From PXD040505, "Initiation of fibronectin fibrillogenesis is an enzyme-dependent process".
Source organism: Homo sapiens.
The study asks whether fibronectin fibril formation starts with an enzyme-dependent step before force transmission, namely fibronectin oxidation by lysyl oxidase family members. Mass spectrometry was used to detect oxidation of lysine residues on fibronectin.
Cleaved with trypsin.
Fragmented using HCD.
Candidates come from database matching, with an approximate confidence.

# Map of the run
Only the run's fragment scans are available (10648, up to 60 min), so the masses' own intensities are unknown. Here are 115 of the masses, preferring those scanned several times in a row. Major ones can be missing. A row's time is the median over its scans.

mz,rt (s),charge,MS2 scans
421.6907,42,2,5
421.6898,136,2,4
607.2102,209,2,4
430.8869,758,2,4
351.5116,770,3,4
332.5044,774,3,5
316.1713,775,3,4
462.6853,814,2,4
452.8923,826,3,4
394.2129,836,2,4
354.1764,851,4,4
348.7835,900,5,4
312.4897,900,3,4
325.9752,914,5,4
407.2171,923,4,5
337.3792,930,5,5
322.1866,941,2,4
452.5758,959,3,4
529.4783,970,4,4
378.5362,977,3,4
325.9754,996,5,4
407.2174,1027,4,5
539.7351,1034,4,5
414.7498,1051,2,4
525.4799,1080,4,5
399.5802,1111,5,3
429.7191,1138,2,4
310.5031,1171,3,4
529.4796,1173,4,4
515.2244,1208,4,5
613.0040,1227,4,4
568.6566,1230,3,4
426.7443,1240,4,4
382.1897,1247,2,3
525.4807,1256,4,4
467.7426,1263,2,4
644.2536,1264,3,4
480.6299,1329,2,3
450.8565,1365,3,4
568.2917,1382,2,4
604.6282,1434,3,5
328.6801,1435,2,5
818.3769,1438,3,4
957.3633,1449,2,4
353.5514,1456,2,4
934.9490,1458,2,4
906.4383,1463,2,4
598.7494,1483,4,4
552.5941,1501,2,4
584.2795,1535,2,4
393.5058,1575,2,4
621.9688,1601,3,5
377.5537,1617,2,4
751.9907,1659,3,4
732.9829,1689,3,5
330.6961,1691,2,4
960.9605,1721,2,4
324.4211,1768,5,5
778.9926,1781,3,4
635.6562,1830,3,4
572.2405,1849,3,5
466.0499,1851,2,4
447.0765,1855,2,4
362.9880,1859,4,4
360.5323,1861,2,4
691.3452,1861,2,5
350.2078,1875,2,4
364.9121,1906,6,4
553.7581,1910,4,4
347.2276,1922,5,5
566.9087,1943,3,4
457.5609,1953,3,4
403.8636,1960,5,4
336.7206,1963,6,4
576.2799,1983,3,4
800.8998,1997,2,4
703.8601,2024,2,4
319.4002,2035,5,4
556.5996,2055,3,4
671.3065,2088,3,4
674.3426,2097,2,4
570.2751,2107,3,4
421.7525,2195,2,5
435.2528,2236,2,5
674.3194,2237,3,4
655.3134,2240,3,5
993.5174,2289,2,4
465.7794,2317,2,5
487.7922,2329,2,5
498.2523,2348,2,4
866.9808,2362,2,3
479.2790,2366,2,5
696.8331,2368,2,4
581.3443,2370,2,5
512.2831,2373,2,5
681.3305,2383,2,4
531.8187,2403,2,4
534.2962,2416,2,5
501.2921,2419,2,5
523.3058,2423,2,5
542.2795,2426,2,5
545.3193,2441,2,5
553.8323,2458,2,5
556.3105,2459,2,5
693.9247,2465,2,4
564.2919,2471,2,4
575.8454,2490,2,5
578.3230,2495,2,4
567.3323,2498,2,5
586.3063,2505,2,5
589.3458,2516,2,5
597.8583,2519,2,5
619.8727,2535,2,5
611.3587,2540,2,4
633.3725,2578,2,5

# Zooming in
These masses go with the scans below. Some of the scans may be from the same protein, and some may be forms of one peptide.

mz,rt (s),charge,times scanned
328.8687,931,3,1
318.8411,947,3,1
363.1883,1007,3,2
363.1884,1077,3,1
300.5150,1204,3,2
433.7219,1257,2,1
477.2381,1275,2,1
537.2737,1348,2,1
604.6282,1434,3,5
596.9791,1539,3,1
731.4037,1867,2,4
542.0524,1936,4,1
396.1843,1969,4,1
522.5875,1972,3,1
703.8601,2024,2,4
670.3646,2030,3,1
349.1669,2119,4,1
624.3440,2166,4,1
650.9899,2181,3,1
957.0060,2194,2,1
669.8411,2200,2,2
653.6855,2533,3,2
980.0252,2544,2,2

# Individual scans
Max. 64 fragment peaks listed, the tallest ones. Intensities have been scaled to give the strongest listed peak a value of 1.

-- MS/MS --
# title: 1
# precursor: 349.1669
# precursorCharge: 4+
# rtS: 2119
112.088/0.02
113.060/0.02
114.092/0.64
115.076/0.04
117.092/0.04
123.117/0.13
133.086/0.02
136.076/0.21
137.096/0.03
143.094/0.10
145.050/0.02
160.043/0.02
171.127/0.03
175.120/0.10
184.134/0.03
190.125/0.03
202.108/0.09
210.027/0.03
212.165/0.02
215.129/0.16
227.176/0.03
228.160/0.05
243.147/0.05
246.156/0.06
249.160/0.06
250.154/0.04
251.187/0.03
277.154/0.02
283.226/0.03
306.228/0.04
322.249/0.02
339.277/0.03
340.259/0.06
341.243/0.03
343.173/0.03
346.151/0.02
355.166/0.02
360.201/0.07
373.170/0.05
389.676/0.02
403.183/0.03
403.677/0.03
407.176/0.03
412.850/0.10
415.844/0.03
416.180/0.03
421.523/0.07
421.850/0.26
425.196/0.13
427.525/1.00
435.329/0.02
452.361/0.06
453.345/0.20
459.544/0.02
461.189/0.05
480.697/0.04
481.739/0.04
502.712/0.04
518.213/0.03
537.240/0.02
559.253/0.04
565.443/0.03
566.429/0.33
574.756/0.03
Sequences that fit:
- IYLYTLNDNAR + a calcium ion in place of two protons (+37.947 Da) (site open)	40%
From: Fibronectin (FN1, P02751), if the peptide is right
Identified fragments: 112.088 is immonium R-NH3 | 136.076 is immonium Y | 175.120 is y1 | 246.156 is y2 | 249.160 is a2 | 277.154 is b2 | 343.173 is y3-NH3 | 360.201 is y3 | 502.712 is y8(2+) | 559.253 is y9(2+)

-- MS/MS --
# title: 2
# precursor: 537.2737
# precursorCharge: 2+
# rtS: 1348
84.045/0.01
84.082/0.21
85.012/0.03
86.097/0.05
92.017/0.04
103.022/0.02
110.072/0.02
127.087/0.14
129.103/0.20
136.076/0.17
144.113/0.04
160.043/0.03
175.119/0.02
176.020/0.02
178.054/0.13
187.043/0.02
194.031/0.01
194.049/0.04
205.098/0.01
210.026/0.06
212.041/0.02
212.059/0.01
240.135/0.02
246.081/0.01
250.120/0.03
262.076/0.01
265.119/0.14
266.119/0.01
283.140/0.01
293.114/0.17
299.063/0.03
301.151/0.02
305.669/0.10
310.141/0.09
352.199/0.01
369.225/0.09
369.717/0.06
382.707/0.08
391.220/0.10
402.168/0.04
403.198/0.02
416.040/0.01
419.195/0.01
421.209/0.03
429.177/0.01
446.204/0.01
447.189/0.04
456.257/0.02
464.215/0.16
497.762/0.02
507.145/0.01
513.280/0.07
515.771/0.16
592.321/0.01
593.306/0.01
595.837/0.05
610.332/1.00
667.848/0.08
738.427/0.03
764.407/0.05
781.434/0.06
Sequences that fit:
- YEK[Carbamyl]PGSPPR	90%
From: Fibronectin (FN1, P02751)
Identified fragments: 84.045 is immonium E-H2O | 136.076 is immonium Y | 175.119 is y1 | 265.119 is a2 | 283.140 is EK[Carbamyl]-H2O internal | 293.114 is b2 | 301.151 is EK[Carbamyl] internal | 305.669 is y6(2+) | 352.199 is y3-NH3 | 369.225 is y3 | 382.707 is y7-NH3(2+) | 391.220 is y7(2+) | 446.204 is b3-H2O | 447.189 is b3-NH3 | 456.257 is y4 | 464.215 is b3 | 513.280 is y5 | 592.321 is y6-H2O | 593.306 is y6-NH3 | 610.332 is y6 | 764.407 is y7-NH3 | 781.434 is y7

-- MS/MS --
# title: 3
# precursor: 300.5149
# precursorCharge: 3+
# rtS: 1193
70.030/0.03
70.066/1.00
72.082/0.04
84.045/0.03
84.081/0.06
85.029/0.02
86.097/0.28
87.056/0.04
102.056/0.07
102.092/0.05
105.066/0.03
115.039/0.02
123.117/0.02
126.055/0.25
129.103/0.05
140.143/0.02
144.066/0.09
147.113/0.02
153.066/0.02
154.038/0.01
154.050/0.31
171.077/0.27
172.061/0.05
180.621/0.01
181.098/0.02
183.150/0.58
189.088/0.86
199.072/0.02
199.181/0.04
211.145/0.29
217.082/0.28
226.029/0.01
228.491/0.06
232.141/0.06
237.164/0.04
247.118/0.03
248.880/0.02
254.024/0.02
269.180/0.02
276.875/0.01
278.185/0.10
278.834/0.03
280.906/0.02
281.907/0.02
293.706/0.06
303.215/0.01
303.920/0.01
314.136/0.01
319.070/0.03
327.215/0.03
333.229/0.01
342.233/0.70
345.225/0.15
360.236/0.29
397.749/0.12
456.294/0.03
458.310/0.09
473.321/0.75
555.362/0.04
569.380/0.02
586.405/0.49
Sequences that fit:
- SEPLIGRK	99%
From: Fibronectin (FN1, P02751)
Identified fragments: 70.066 is immonium P | 84.045 is immonium E-H2O | 84.081 is immonium K-NH3 | 86.097 is immonium L/I | 102.056 is immonium E | 129.103 is y1-H2O | 147.113 is y1 | 180.621 is y3(2+) | 183.150 is PL-CO internal | 189.088 is a2 | 199.072 is b2-H2O | 211.145 is PL internal | 217.082 is b2 | 228.491 is y6(3+) | 237.164 is y4(2+) | 293.706 is y5(2+) | 303.215 is y2 | 314.136 is b3 | 327.215 is IGR internal | 342.233 is y6(2+) | 360.236 is y3 | 397.749 is y7-H2O(2+) | 456.294 is y4-NH3 | 473.321 is y4 | 569.380 is y5-NH3 | 586.405 is y5

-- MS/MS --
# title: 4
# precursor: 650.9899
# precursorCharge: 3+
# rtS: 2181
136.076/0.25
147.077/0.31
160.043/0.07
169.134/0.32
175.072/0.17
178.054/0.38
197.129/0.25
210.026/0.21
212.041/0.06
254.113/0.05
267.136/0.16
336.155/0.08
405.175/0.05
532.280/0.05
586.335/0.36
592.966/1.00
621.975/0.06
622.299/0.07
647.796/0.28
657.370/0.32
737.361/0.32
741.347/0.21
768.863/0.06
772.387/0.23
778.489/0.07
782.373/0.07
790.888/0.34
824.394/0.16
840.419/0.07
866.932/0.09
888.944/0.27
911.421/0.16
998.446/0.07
Sequences that fit:
- SSPVVIDASTAIDAPSNLR with a calcium ion in place of two protons (+37.947 Da); the site is not settled	40%
From: Fibronectin (FN1, P02751), if the peptide is right
Identified fragments: 147.077 is a2 | 175.072 is b2 | 254.113 is b3-H2O | 586.335 is y5 | 592.966 is y17(3+) | 621.975 is y18(3+) | 657.370 is y6 | 741.347 is y14(2+) | 772.387 is y7 | 782.373 is y15-NH3(2+) | 790.888 is y15(2+) | 840.419 is y16(2+) | 888.944 is y17(2+)

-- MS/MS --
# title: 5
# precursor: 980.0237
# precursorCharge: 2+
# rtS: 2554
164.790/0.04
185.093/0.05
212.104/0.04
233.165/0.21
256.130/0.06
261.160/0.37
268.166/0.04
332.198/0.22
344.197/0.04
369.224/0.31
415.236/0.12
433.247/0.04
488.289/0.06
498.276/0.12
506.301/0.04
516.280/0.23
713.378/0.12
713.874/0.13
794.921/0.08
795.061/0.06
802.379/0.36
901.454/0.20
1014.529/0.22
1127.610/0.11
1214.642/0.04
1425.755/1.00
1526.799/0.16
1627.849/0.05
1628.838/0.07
Sequences that fit:
- FLATTPNSLLVSW[Dioxidation]QPPR	85%
From: Fibronectin (FN1, P02751)
Identified fragments: 212.104 is PN internal | 233.165 is a2 | 261.160 is b2 | 332.198 is b3 | 369.224 is y3 | 415.236 is b4-H2O | 433.247 is b4 | 516.280 is b5-H2O | 713.378 is y12(2+) | 713.874 is y12(2+) iso1 | 802.379 is y6 | 901.454 is y7 | 1014.529 is y8 | 1127.610 is y9 | 1214.642 is y10 | 1425.755 is y12 | 1526.799 is y13 | 1627.849 is y14 | 1628.838 is y14 iso1

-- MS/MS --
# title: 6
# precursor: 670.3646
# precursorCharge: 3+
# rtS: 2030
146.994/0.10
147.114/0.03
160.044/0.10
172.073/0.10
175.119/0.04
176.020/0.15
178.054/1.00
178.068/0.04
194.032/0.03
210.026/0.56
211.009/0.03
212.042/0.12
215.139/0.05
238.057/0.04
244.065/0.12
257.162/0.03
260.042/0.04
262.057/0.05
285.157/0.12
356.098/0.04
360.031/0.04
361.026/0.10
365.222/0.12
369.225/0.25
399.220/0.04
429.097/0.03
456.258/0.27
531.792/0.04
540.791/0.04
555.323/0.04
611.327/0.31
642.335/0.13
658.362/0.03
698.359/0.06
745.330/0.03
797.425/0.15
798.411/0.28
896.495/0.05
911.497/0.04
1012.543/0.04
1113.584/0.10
Sequences that fit:
- TSRPAQGVVTTLENVSPPR	99%
From: Fibronectin (FN1, P02751)
Identified fragments: 175.119 is y1 | 285.157 is QGV internal | 369.225 is y3 | 399.220 is b8(2+) | 456.258 is y4 | 540.791 is b11-H2O(2+) | 555.323 is y5 | 698.359 is b7 | 797.425 is b8 | 798.411 is y7 | 896.495 is b9 | 911.497 is y8 | 1012.543 is y9 | 1113.584 is y10

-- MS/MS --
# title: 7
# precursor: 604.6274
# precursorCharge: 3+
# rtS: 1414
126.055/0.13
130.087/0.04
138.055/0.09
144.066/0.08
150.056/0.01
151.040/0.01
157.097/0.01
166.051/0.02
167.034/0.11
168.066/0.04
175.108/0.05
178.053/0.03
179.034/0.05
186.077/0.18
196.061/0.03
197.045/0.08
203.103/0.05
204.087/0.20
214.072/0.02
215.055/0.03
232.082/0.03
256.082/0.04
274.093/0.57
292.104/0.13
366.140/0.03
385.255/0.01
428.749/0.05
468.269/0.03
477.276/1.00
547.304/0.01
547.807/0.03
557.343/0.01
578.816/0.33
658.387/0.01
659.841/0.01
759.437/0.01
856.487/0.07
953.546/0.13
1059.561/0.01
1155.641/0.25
Sequences that fit:
- TTPPTTATPIR with O-linked sugar of composition HexNAc1Hex1NeuAc1 (+656.228 Da) (unlocalised)	90%
From: Fibronectin (FN1, P02751)
Identified fragments: 138.055 is HexNAc fragment oxonium | 144.066 is HexNAc fragment oxonium | 168.066 is HexNAc-2H2O oxonium | 175.108 is a2 | 186.077 is HexNAc-H2O oxonium | 203.103 is b2 | 204.087 is HexNAc oxonium | 274.093 is NeuAc-H2O oxonium | 292.104 is NeuAc oxonium | 366.140 is HexHexNAc oxonium | 385.255 is y3 | 428.749 is y8(2+) | 468.269 is y9-H2O(2+) | 477.276 is y9(2+) | 557.343 is y5 | 658.387 is y6 | 759.437 is y7 | 856.487 is y8 | 953.546 is y9 | 1155.641 is Y0

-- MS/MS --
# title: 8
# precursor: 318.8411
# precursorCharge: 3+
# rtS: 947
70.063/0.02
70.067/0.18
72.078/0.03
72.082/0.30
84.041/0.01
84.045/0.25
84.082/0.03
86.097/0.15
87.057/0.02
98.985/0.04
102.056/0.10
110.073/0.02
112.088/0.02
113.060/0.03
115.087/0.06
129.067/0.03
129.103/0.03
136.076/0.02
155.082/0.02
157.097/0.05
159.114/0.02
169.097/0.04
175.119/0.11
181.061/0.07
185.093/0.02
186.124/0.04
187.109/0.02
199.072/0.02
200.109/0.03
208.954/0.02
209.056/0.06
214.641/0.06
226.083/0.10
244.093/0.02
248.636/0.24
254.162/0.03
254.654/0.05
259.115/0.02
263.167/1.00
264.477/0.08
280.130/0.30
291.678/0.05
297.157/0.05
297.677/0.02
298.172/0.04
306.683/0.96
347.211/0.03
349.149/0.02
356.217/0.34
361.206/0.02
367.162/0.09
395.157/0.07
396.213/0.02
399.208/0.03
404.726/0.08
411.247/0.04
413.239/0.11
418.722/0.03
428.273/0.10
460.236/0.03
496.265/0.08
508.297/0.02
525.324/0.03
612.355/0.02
Sequences that fit:
- ENVSPPRR	99%
From: Fibronectin (FN1, P02751)
Identified fragments: 70.067 is immonium P | 72.082 is immonium V | 84.045 is immonium E-H2O | 102.056 is a1 | 112.088 is immonium R-NH3 | 157.097 is SP-CO internal | 159.114 is VS-CO internal | 169.097 is VS-H2O internal | 175.119 is y1 | 185.093 is SP internal | 187.109 is VS internal | 214.641 is y3(2+) | 226.083 is b2-H2O | 244.093 is b2 | 254.162 is PR internal | 254.654 is y4-NH3(2+) | 263.167 is y4(2+) | 297.677 is y5-H2O(2+) | 298.172 is y5-NH3(2+) | 306.683 is y5(2+) | 347.211 is y6-H2O(2+) | 356.217 is y6(2+) | 404.726 is y7-NH3(2+) | 411.247 is y3-NH3 | 413.239 is y7(2+) | 428.273 is y3 | 508.297 is y4-NH3 | 525.324 is y4 | 612.355 is y5

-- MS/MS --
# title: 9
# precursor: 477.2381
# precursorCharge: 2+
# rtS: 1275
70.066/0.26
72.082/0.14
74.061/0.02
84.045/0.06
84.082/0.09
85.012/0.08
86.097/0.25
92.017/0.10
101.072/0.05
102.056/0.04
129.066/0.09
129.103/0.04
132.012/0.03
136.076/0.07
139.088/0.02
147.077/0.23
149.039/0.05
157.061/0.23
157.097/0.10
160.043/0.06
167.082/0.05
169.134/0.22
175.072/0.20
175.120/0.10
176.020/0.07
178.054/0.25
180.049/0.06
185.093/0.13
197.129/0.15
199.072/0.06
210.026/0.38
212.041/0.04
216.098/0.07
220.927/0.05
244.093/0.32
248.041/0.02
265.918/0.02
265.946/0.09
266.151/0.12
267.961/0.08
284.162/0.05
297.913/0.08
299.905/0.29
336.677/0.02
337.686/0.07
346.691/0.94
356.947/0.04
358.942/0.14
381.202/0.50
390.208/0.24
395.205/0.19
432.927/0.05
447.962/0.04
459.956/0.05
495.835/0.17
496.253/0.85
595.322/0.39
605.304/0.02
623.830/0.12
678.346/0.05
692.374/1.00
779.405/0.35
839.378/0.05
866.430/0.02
Sequences that fit:
- SSSPVTGYR	99%
From: Fibronectin (FN1, P02751)
Identified fragments: 70.066 is immonium P | 72.082 is immonium V | 74.061 is immonium T | 136.076 is immonium Y | 147.077 is a2 | 157.061 is b2-H2O | 157.097 is SP-CO internal | 167.082 is SP-H2O internal | 169.134 is PV-CO internal | 175.072 is b2 | 175.120 is y1 | 185.093 is SP internal | 197.129 is PV internal | 244.093 is b3-H2O | 266.151 is SPV-H2O internal | 284.162 is SPV internal | 337.686 is y6-H2O(2+) | 346.691 is y6(2+) | 381.202 is y7-H2O(2+) | 390.208 is y7(2+) | 395.205 is y3 | 496.253 is y4 | 595.322 is y5 | 692.374 is y6 | 779.405 is y7

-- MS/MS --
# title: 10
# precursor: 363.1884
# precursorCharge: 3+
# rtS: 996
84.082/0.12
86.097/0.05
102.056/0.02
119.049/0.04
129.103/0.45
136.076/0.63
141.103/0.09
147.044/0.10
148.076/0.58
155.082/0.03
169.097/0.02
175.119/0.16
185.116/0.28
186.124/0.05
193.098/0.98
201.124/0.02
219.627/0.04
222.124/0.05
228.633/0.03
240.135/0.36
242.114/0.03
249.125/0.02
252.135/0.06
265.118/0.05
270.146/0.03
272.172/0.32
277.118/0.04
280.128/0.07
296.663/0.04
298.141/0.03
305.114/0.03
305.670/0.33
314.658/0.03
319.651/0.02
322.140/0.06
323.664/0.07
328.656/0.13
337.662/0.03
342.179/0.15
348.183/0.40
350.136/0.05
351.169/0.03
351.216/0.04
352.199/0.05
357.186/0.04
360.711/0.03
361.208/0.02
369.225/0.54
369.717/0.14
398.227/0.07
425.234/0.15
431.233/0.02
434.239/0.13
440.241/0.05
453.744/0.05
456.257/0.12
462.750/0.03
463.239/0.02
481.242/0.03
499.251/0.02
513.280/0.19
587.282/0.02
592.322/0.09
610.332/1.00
Against scan 2, this peptide measures about 14.01 Da heavier. Shared peaks include that scan's y1, y3, y4, y5, y6 and y6(2+).
Sequences that fit:
- [Carbamidomethyl]-YEKPGSPPR	50%
- YE[Carbamidomethyl]KPGSPPR	20%
Localization is not certain.
From: Fibronectin (FN1, P02751), if the peptide is right
Identified fragments for the leading candidate: 84.082 is immonium K-NH3 | 102.056 is immonium E | 136.076 is immonium Y | 155.082 is PG internal | 175.119 is y1 | 185.116 is y3(2+) | 193.098 is a1 | 219.627 is y4-H2O(2+) | 228.633 is y4(2+) | 242.114 is PGS internal | 272.172 is y2 | 296.663 is y6-H2O(2+) | 305.670 is y6(2+) | 322.140 is a2 | 350.136 is b2 | 351.169 is b6-H2O(2+) | 351.216 is y3-H2O | 352.199 is y3-NH3 | 357.186 is prec-H2O(3+) | 360.711 is y7-H2O(2+) | 361.208 is y7-NH3(2+) | 369.225 is y3 | 369.717 is y7(2+) | 425.234 is y8-H2O(2+) | 434.239 is y8(2+) | 456.257 is y4 | 513.280 is y5 | 592.322 is y6-H2O | 610.332 is y6

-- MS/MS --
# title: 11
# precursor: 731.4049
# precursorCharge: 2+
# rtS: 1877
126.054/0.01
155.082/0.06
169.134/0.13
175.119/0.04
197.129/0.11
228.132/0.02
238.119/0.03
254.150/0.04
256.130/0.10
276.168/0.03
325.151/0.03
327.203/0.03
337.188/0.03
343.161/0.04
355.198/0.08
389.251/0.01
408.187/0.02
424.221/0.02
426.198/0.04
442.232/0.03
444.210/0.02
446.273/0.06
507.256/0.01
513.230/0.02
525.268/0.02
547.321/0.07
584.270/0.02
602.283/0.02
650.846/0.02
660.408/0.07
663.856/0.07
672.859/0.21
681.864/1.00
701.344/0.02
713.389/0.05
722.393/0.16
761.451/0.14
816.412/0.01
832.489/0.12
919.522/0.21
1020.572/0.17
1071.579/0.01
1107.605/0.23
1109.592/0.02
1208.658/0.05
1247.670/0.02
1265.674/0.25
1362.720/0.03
Sequences that fit:
- VPGTSTSATLTGLTR	99%
From: Fibronectin (FN1, P02751)
Identified fragments: 155.082 is PG internal | 169.134 is a2 | 175.119 is y1 | 197.129 is b2 | 238.119 is PGT-H2O internal | 254.150 is b3 | 256.130 is PGT internal | 276.168 is y2 | 327.203 is a4 | 337.188 is b4-H2O | 343.161 is PGTS internal | 355.198 is b4 | 389.251 is y3 | 424.221 is b5-H2O | 442.232 is b5 | 444.210 is PGTST internal | 446.273 is y4 | 525.268 is b6-H2O | 547.321 is y5 | 660.408 is y6 | 672.859 is y14-H2O(2+) | 681.864 is y14(2+) | 701.344 is b8 | 722.393 is prec-H2O(2+) | 761.451 is y7 | 832.489 is y8 | 919.522 is y9 | 1020.572 is y10 | 1107.605 is y11 | 1208.658 is y12 | 1247.670 is y13-H2O | 1265.674 is y13 | 1362.720 is y14

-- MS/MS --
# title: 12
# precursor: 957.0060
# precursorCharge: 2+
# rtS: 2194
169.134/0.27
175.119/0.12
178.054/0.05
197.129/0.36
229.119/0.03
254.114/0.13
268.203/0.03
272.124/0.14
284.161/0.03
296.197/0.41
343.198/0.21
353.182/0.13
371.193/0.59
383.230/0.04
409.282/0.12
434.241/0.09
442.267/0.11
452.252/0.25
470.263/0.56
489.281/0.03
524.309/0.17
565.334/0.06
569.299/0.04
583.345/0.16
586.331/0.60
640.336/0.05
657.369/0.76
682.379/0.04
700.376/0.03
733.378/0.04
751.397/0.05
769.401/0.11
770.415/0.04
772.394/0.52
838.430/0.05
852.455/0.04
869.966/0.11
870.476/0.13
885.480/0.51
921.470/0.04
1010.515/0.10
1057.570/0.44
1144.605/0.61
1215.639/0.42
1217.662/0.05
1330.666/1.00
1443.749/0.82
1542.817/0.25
Sequences that fit:
- SSPVVIDASTAIDAPSNLR	99%
From: Fibronectin (FN1, P02751)
Identified fragments: 169.134 is PV-CO internal | 175.119 is y1 | 197.129 is PV internal | 229.119 is ID internal | 254.114 is b3-H2O | 272.124 is b3 | 284.161 is SPV internal | 296.197 is PVV internal | 343.198 is a4 | 353.182 is b4-H2O | 371.193 is b4 | 383.230 is SPVV internal | 409.282 is PVVI internal | 442.267 is a5 | 452.252 is b5-H2O | 470.263 is b5 | 489.281 is y4 | 524.309 is PVVID internal | 565.334 is b6-H2O | 569.299 is y5-NH3 | 583.345 is b6 | 586.331 is y5 | 640.336 is y6-NH3 | 657.369 is y6 | 751.397 is b8-H2O | 769.401 is b8 | 772.394 is y7 | 838.430 is b9-H2O | 869.966 is y17(2+) | 870.476 is y17(2+) iso1 | 885.480 is y8 | 1010.515 is b11-H2O | 1057.570 is y10 | 1144.605 is y11 | 1215.639 is y12 | 1330.666 is y13 | 1443.749 is y14 | 1542.817 is y15

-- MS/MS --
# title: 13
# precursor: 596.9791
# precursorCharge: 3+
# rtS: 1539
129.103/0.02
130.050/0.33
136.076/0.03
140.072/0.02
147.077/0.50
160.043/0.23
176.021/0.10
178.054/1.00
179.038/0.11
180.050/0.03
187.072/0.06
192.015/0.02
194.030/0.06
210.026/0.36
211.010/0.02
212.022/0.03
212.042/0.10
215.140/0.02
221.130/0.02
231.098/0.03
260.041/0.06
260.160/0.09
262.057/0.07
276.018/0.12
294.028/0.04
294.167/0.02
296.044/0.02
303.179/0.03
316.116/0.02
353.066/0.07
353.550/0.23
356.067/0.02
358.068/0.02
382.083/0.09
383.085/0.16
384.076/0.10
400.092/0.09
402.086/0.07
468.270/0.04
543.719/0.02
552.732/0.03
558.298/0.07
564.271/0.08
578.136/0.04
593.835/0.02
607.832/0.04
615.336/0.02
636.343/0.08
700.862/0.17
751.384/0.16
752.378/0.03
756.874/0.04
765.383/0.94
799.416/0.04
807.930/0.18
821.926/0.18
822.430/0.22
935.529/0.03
Sequences that fit:
- HRPRPYPPNVGEEIQ	99%
From: Fibronectin (FN1, P02751)
Identified fragments: 130.050 is y1-NH3 | 136.076 is immonium Y | 147.077 is y1 | 260.160 is y2 | 294.167 is b2 | 316.116 is GEE internal | 558.298 is b9(2+) | 607.832 is b10(2+) | 636.343 is b11(2+) | 700.862 is b12(2+) | 756.874 is b13-NH3(2+) | 765.383 is b13(2+) | 821.926 is b14(2+) | 822.430 is b14(2+) iso1

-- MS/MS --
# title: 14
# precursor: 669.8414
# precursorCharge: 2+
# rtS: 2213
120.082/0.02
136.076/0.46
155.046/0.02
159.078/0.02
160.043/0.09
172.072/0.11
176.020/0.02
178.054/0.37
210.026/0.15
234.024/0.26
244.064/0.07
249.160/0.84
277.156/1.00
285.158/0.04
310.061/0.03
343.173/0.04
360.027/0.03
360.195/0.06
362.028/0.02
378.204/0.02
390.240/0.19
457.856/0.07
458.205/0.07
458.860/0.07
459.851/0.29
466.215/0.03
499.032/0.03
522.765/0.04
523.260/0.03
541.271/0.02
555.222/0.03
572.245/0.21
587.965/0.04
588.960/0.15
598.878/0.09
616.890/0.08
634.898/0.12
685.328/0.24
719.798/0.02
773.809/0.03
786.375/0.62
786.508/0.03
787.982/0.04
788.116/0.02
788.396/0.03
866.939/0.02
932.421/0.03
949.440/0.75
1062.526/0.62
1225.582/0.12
Sequences that fit:
- IYLYTLNDN[Ammonia-loss]AR	65%
- IYLYTLN[Ammonia-loss]DNAR	5%
Localization is not certain.
From: Fibronectin (FN1, P02751), if the peptide is right
Identified fragments for the leading candidate: 136.076 is immonium Y | 249.160 is a2 | 277.156 is b2 | 343.173 is y3 | 360.195 is LYT-H2O internal | 378.204 is LYT internal | 390.240 is b3 | 458.205 is y4 | 466.215 is y8-H2O(2+) | 522.765 is y9-H2O(2+) | 541.271 is YLYT internal | 555.222 is y5-NH3 | 572.245 is y5 | 685.328 is y6 | 786.375 is y7 | 932.421 is y8-NH3 | 949.440 is y8 | 1062.526 is y9 | 1225.582 is y10

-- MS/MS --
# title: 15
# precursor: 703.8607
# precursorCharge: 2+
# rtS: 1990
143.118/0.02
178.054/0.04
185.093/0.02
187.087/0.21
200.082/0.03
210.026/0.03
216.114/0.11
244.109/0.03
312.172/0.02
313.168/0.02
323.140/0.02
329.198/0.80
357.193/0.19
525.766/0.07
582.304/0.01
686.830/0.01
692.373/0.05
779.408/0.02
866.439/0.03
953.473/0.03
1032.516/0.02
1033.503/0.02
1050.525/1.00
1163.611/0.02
Sequences that fit:
- [Carbamidomethyl]-WLPSSSPVTGYR	85%
From: Fibronectin (FN1, P02751)
Identified fragments: 185.093 is PS internal | 216.114 is a1 | 244.109 is b1 | 329.198 is a2 | 357.193 is b2 | 525.766 is y10(2+) | 582.304 is y11(2+) | 692.373 is y6 | 779.408 is y7 | 866.439 is y8 | 953.473 is y9 | 1032.516 is y10-H2O | 1033.503 is y10-NH3 | 1050.525 is y10 | 1163.611 is y11

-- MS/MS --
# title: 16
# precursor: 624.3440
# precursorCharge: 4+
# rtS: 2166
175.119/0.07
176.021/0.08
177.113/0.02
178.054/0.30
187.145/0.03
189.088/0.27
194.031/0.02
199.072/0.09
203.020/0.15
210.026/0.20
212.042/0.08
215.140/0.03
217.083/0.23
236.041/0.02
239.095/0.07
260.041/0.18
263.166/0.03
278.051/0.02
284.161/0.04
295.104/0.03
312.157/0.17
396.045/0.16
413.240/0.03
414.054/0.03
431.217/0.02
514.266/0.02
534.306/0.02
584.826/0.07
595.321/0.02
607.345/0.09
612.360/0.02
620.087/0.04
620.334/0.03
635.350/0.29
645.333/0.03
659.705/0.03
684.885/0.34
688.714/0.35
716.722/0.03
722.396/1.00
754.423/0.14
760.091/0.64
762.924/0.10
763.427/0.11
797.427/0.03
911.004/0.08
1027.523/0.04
Against scan 8, the neutral mass is about 1539.85 Da heavier. Shared peaks include scan 8's y1, y4(2+), y5 and y7(2+).
Sequences that fit:
- DTLTSRPAQGVVTTLENVSPPRR	99%
From: Fibronectin (FN1, P02751)
Identified fragments: 175.119 is y1 | 187.145 is TL-CO internal | 189.088 is a2 | 199.072 is b2-H2O | 215.140 is TL internal | 217.083 is b2 | 263.166 is y4(2+) | 284.161 is VSP internal | 312.157 is b3-H2O | 413.240 is y7(2+) | 431.217 is b4 | 514.266 is b10(2+) | 534.306 is y9(2+) | 584.826 is y10(2+) | 595.321 is y5-NH3 | 612.360 is y5 | 620.087 is prec-NH3(4+) | 620.334 is prec-NH3(4+) iso1 | 635.350 is y11(2+) | 659.705 is y18(3+) | 684.885 is y12(2+) | 688.714 is y19(3+) | 722.396 is y20(3+) | 754.423 is y14-NH3(2+) | 760.091 is y21(3+) | 762.924 is y14(2+) | 763.427 is y14(2+) iso1 | 911.004 is y17(2+) | 1027.523 is b10

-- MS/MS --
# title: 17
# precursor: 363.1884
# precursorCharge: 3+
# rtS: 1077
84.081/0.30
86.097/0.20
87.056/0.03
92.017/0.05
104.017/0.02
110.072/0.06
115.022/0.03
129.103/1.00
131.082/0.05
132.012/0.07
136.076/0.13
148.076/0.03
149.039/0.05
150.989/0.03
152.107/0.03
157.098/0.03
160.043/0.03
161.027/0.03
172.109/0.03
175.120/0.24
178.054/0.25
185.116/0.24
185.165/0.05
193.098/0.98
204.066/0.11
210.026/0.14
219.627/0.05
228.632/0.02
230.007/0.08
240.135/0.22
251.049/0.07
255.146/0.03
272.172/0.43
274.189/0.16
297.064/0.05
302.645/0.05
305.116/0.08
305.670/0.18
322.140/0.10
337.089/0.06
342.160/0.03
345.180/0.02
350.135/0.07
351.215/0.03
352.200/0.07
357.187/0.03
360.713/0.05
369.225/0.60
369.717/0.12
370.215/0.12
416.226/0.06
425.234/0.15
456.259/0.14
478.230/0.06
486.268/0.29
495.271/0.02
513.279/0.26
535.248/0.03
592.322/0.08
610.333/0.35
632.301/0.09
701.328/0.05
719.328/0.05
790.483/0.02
Compared with scan 2, the neutral mass is about 14.01 Da heavier. Shared peaks include that scan's y1, y3, y4, y5, y6 and y6(2+). Moved by the same mass: scan 2's b3 to 478.230.
Sequences that fit:
- [Carbamidomethyl]-YEKPGSPPR	70%
From: Fibronectin (FN1, P02751), if the peptide is right
Identified fragments: 84.081 is immonium K-NH3 | 136.076 is immonium Y | 175.120 is y1 | 185.116 is y3(2+) | 193.098 is a1 | 219.627 is y4-H2O(2+) | 228.632 is y4(2+) | 255.146 is y2-NH3 | 272.172 is y2 | 305.670 is y6(2+) | 322.140 is a2 | 350.135 is b2 | 351.215 is y3-H2O | 352.200 is y3-NH3 | 357.187 is prec-H2O(3+) | 360.713 is y7-H2O(2+) | 369.225 is y3 | 369.717 is y7(2+) | 425.234 is y8-H2O(2+) | 456.259 is y4 | 478.230 is b3 | 495.271 is y5-H2O | 513.279 is y5 | 592.322 is y6-H2O | 610.333 is y6 | 632.301 is b5 | 701.328 is b6-H2O

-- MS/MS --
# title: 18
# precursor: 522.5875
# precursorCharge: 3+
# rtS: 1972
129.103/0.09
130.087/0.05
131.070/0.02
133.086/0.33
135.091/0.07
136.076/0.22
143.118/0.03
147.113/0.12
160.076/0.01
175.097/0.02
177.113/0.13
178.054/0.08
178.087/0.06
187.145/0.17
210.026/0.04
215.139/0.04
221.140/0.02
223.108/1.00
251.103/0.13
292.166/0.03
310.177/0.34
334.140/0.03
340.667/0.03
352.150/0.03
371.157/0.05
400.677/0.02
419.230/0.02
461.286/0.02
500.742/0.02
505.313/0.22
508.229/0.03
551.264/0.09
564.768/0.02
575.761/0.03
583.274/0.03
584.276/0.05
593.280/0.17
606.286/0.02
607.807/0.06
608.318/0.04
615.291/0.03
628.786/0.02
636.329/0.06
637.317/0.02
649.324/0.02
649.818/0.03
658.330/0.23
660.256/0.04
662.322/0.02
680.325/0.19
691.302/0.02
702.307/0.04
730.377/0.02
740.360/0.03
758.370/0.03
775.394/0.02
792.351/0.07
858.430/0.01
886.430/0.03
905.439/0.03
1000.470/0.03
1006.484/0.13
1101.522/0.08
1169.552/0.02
Sequences that fit: no peptide assigned

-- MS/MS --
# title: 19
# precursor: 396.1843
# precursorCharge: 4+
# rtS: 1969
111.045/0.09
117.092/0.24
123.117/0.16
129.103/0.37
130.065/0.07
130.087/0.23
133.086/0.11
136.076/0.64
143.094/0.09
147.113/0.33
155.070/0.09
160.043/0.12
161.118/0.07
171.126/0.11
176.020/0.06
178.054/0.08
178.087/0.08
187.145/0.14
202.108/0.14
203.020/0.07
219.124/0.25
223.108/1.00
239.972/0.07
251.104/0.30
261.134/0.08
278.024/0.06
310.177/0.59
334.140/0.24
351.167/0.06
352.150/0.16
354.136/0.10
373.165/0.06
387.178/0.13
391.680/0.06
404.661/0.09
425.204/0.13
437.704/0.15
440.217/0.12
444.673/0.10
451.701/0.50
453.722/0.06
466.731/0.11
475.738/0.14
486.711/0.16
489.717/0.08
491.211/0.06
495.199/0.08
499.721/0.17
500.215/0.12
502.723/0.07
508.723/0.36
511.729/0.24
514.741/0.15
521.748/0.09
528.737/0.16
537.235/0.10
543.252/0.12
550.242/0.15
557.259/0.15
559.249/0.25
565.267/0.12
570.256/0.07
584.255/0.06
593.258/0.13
Sequences that fit:
- SYTITGLQPGTDYK with a calcium ion in place of two protons (+37.947 Da) (unlocalised)	40%
From: Fibronectin (FN1, P02751), if the peptide is right
Identified fragments: 129.103 is y1-H2O | 130.087 is y1-NH3 | 136.076 is immonium Y | 147.113 is y1 | 223.108 is a2 | 251.104 is b2 | 310.177 is y2 | 334.140 is b3-H2O | 352.150 is b3 | 391.680 is prec-H2O(4+) | 499.721 is y9-H2O(2+) | 500.215 is y9-NH3(2+) | 508.723 is y9(2+) | 550.242 is y10-H2O(2+) | 559.249 is y10(2+)

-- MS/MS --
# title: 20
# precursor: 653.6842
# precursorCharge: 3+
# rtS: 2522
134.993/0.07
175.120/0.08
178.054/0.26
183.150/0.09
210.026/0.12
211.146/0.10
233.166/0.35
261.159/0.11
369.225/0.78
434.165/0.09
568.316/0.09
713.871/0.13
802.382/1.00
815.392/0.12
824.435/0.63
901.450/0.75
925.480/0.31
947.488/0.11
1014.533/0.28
Sequences that fit:
- FLATTPNSLLVSW[Dioxidation]QPPR	40%
From: Fibronectin (FN1, P02751), if the peptide is right
Identified fragments: 175.120 is y1 | 233.166 is a2 | 261.159 is b2 | 369.225 is y3 | 434.165 is SW[Dioxidation]Q internal | 802.382 is y6 | 815.392 is b8-NH3 | 901.450 is y7 | 1014.533 is y8

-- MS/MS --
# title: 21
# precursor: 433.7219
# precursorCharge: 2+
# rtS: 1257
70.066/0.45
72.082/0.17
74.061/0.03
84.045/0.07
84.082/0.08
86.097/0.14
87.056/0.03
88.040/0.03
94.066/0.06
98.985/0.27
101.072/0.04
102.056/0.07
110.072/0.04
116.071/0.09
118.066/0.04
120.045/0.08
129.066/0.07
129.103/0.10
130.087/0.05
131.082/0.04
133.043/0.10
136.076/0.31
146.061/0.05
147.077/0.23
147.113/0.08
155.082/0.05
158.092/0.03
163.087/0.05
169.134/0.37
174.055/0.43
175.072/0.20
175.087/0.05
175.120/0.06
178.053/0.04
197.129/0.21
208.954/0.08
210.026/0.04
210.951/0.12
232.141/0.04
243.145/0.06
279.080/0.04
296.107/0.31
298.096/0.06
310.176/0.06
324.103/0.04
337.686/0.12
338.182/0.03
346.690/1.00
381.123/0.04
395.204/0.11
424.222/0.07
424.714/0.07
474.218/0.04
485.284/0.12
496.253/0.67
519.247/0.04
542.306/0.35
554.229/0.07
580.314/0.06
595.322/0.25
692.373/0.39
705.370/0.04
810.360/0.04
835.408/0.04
Relative to scan 9, this peptide measures about 87.03 Da lighter. The peaks in common include that scan's b2, y1, y3, y4, y5, y6 and y6(2+).
Sequences that fit:
- SSPVTGYR	99%
From: Fibronectin (FN1, P02751)
Identified fragments: 70.066 is immonium P | 72.082 is immonium V | 74.061 is immonium T | 136.076 is immonium Y | 147.077 is a2 | 158.092 is y1-NH3 | 169.134 is PV-CO internal | 175.072 is b2 | 175.120 is y1 | 197.129 is PV internal | 337.686 is y6-H2O(2+) | 338.182 is y2 | 346.690 is y6(2+) | 395.204 is y3 | 424.714 is prec-H2O(2+) | 496.253 is y4 | 595.322 is y5 | 692.373 is y6

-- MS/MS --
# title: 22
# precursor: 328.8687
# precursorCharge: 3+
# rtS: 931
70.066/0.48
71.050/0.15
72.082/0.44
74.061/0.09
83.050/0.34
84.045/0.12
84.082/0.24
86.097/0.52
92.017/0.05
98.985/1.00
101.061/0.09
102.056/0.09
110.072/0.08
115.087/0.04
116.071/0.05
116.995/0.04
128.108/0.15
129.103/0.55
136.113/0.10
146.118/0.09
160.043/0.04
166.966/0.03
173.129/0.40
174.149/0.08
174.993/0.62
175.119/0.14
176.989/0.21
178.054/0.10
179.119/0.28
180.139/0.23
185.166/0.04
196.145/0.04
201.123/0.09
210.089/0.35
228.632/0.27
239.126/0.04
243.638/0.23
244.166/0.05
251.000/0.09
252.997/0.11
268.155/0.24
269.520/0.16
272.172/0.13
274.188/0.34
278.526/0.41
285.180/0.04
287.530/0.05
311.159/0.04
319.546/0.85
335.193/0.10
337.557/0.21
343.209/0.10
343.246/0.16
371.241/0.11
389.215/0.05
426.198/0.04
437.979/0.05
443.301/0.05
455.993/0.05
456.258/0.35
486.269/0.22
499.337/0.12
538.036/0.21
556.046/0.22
Sequences that fit:
- RTIKPDVR	65%
From: Fibronectin (FN1, P02751), if the peptide is right
Identified fragments: 70.066 is immonium P | 72.082 is immonium V | 74.061 is immonium T | 84.082 is immonium K-NH3 | 86.097 is immonium L/I | 175.119 is y1 | 243.638 is y4(2+) | 274.188 is y2 | 343.246 is a3 | 371.241 is b3 | 389.215 is y3 | 486.269 is y4 | 499.337 is b4

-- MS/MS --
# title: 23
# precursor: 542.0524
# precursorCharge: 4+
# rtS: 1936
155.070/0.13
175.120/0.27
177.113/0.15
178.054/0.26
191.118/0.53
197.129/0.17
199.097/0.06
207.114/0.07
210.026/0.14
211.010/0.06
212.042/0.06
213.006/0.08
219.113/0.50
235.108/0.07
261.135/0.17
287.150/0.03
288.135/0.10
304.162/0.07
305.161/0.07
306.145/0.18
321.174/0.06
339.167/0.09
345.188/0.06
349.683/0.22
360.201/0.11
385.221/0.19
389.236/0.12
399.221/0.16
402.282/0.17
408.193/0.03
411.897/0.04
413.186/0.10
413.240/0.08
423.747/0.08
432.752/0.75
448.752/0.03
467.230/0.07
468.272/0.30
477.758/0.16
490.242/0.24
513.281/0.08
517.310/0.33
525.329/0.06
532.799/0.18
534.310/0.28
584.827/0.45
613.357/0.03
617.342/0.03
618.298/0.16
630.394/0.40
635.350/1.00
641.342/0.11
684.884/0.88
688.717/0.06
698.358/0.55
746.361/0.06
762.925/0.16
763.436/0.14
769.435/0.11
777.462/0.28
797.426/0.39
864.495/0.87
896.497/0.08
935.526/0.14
Against scan 6, the neutral mass is about 156.11 Da heavier. Shared peaks include that scan's b7, b8, b8(2+), b9 and y1. Shifted by that mass: that scan's y3 to 525.329 (y4 here).
Sequences that fit:
- TSRPAQGVVTTLENVSPPRR	99%
From: Fibronectin (FN1, P02751)
Identified fragments: 175.120 is y1 | 321.174 is b6(2+) | 345.188 is b3 | 349.683 is b7(2+) | 399.221 is b8(2+) | 413.240 is y7(2+) | 448.752 is b9(2+) | 477.758 is y8(2+) | 513.281 is b5 | 525.329 is y4 | 534.310 is y9(2+) | 584.827 is y10(2+) | 635.350 is y11(2+) | 641.342 is b6 | 684.884 is y12(2+) | 688.717 is y19(3+) | 698.358 is b7 | 762.925 is y14(2+) | 769.435 is a8 | 797.426 is b8 | 896.497 is b9

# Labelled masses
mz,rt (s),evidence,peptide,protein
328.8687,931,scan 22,RTIKPDVR (uncertain),"FN1, if the peptide is right"
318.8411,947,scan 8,ENVSPPRR,FN1
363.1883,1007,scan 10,[Carbamidomethyl]-YEKPGSPPR (uncertain),"FN1, if the peptide is right"
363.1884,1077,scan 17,[Carbamidomethyl]-YEKPGSPPR (uncertain),"FN1, if the peptide is right"
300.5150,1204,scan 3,SEPLIGRK,FN1
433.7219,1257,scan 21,SSPVTGYR,FN1
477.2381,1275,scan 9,SSSPVTGYR,FN1
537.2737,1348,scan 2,YEK[Carbamyl]PGSPPR,FN1
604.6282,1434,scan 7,"TTPPTTATPIR, carrying O-linked sugar of composition HexNAc1Hex1NeuAc1 (+656.228 Da) at an undetermined site",FN1
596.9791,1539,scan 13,HRPRPYPPNVGEEIQ,FN1
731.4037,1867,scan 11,VPGTSTSATLTGLTR,FN1
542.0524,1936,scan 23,TSRPAQGVVTTLENVSPPRR,FN1
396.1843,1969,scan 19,"SYTITGLQPGTDYK plus a calcium ion in place of two protons (+37.947 Da), site not determined (only a guess)","FN1, if the peptide is right"
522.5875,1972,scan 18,unknown,-
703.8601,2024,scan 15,[Carbamidomethyl]-WLPSSSPVTGYR,FN1
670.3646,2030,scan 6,TSRPAQGVVTTLENVSPPR,FN1
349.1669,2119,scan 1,"IYLYTLNDNAR, carrying a calcium ion in place of two protons (+37.947 Da) at an undetermined site (only a guess)","FN1, if the peptide is right"
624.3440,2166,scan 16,DTLTSRPAQGVVTTLENVSPPRR,FN1
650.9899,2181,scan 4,"SSPVVIDASTAIDAPSNLR plus a calcium ion in place of two protons (+37.947 Da), site not determined (only a guess)","FN1, if the peptide is right"
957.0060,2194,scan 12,SSPVVIDASTAIDAPSNLR,FN1
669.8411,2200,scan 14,IYLYTLNDN[Ammonia-loss]AR (uncertain),"FN1, if the peptide is right"
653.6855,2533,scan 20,FLATTPNSLLVSW[Dioxidation]QPPR (only a guess),"FN1, if the peptide is right"
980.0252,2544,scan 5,FLATTPNSLLVSW[Dioxidation]QPPR,FN1

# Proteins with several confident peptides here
- Scans 2, 3, 5, 6, 7, 8, 9, 11, 12, 13, 15, 16, 21 and 23: 14 peptides of Fibronectin (FN1, P02751). These scans cover residues 1653-1664, 1888-1910, 1983-2018, 2028-2036, 2073-2080, 2151-2176 and 2241-2255 of its 2477 residues. Scans 1, 4, 10, 14, 17, 19, 20 and 22 may belong here too.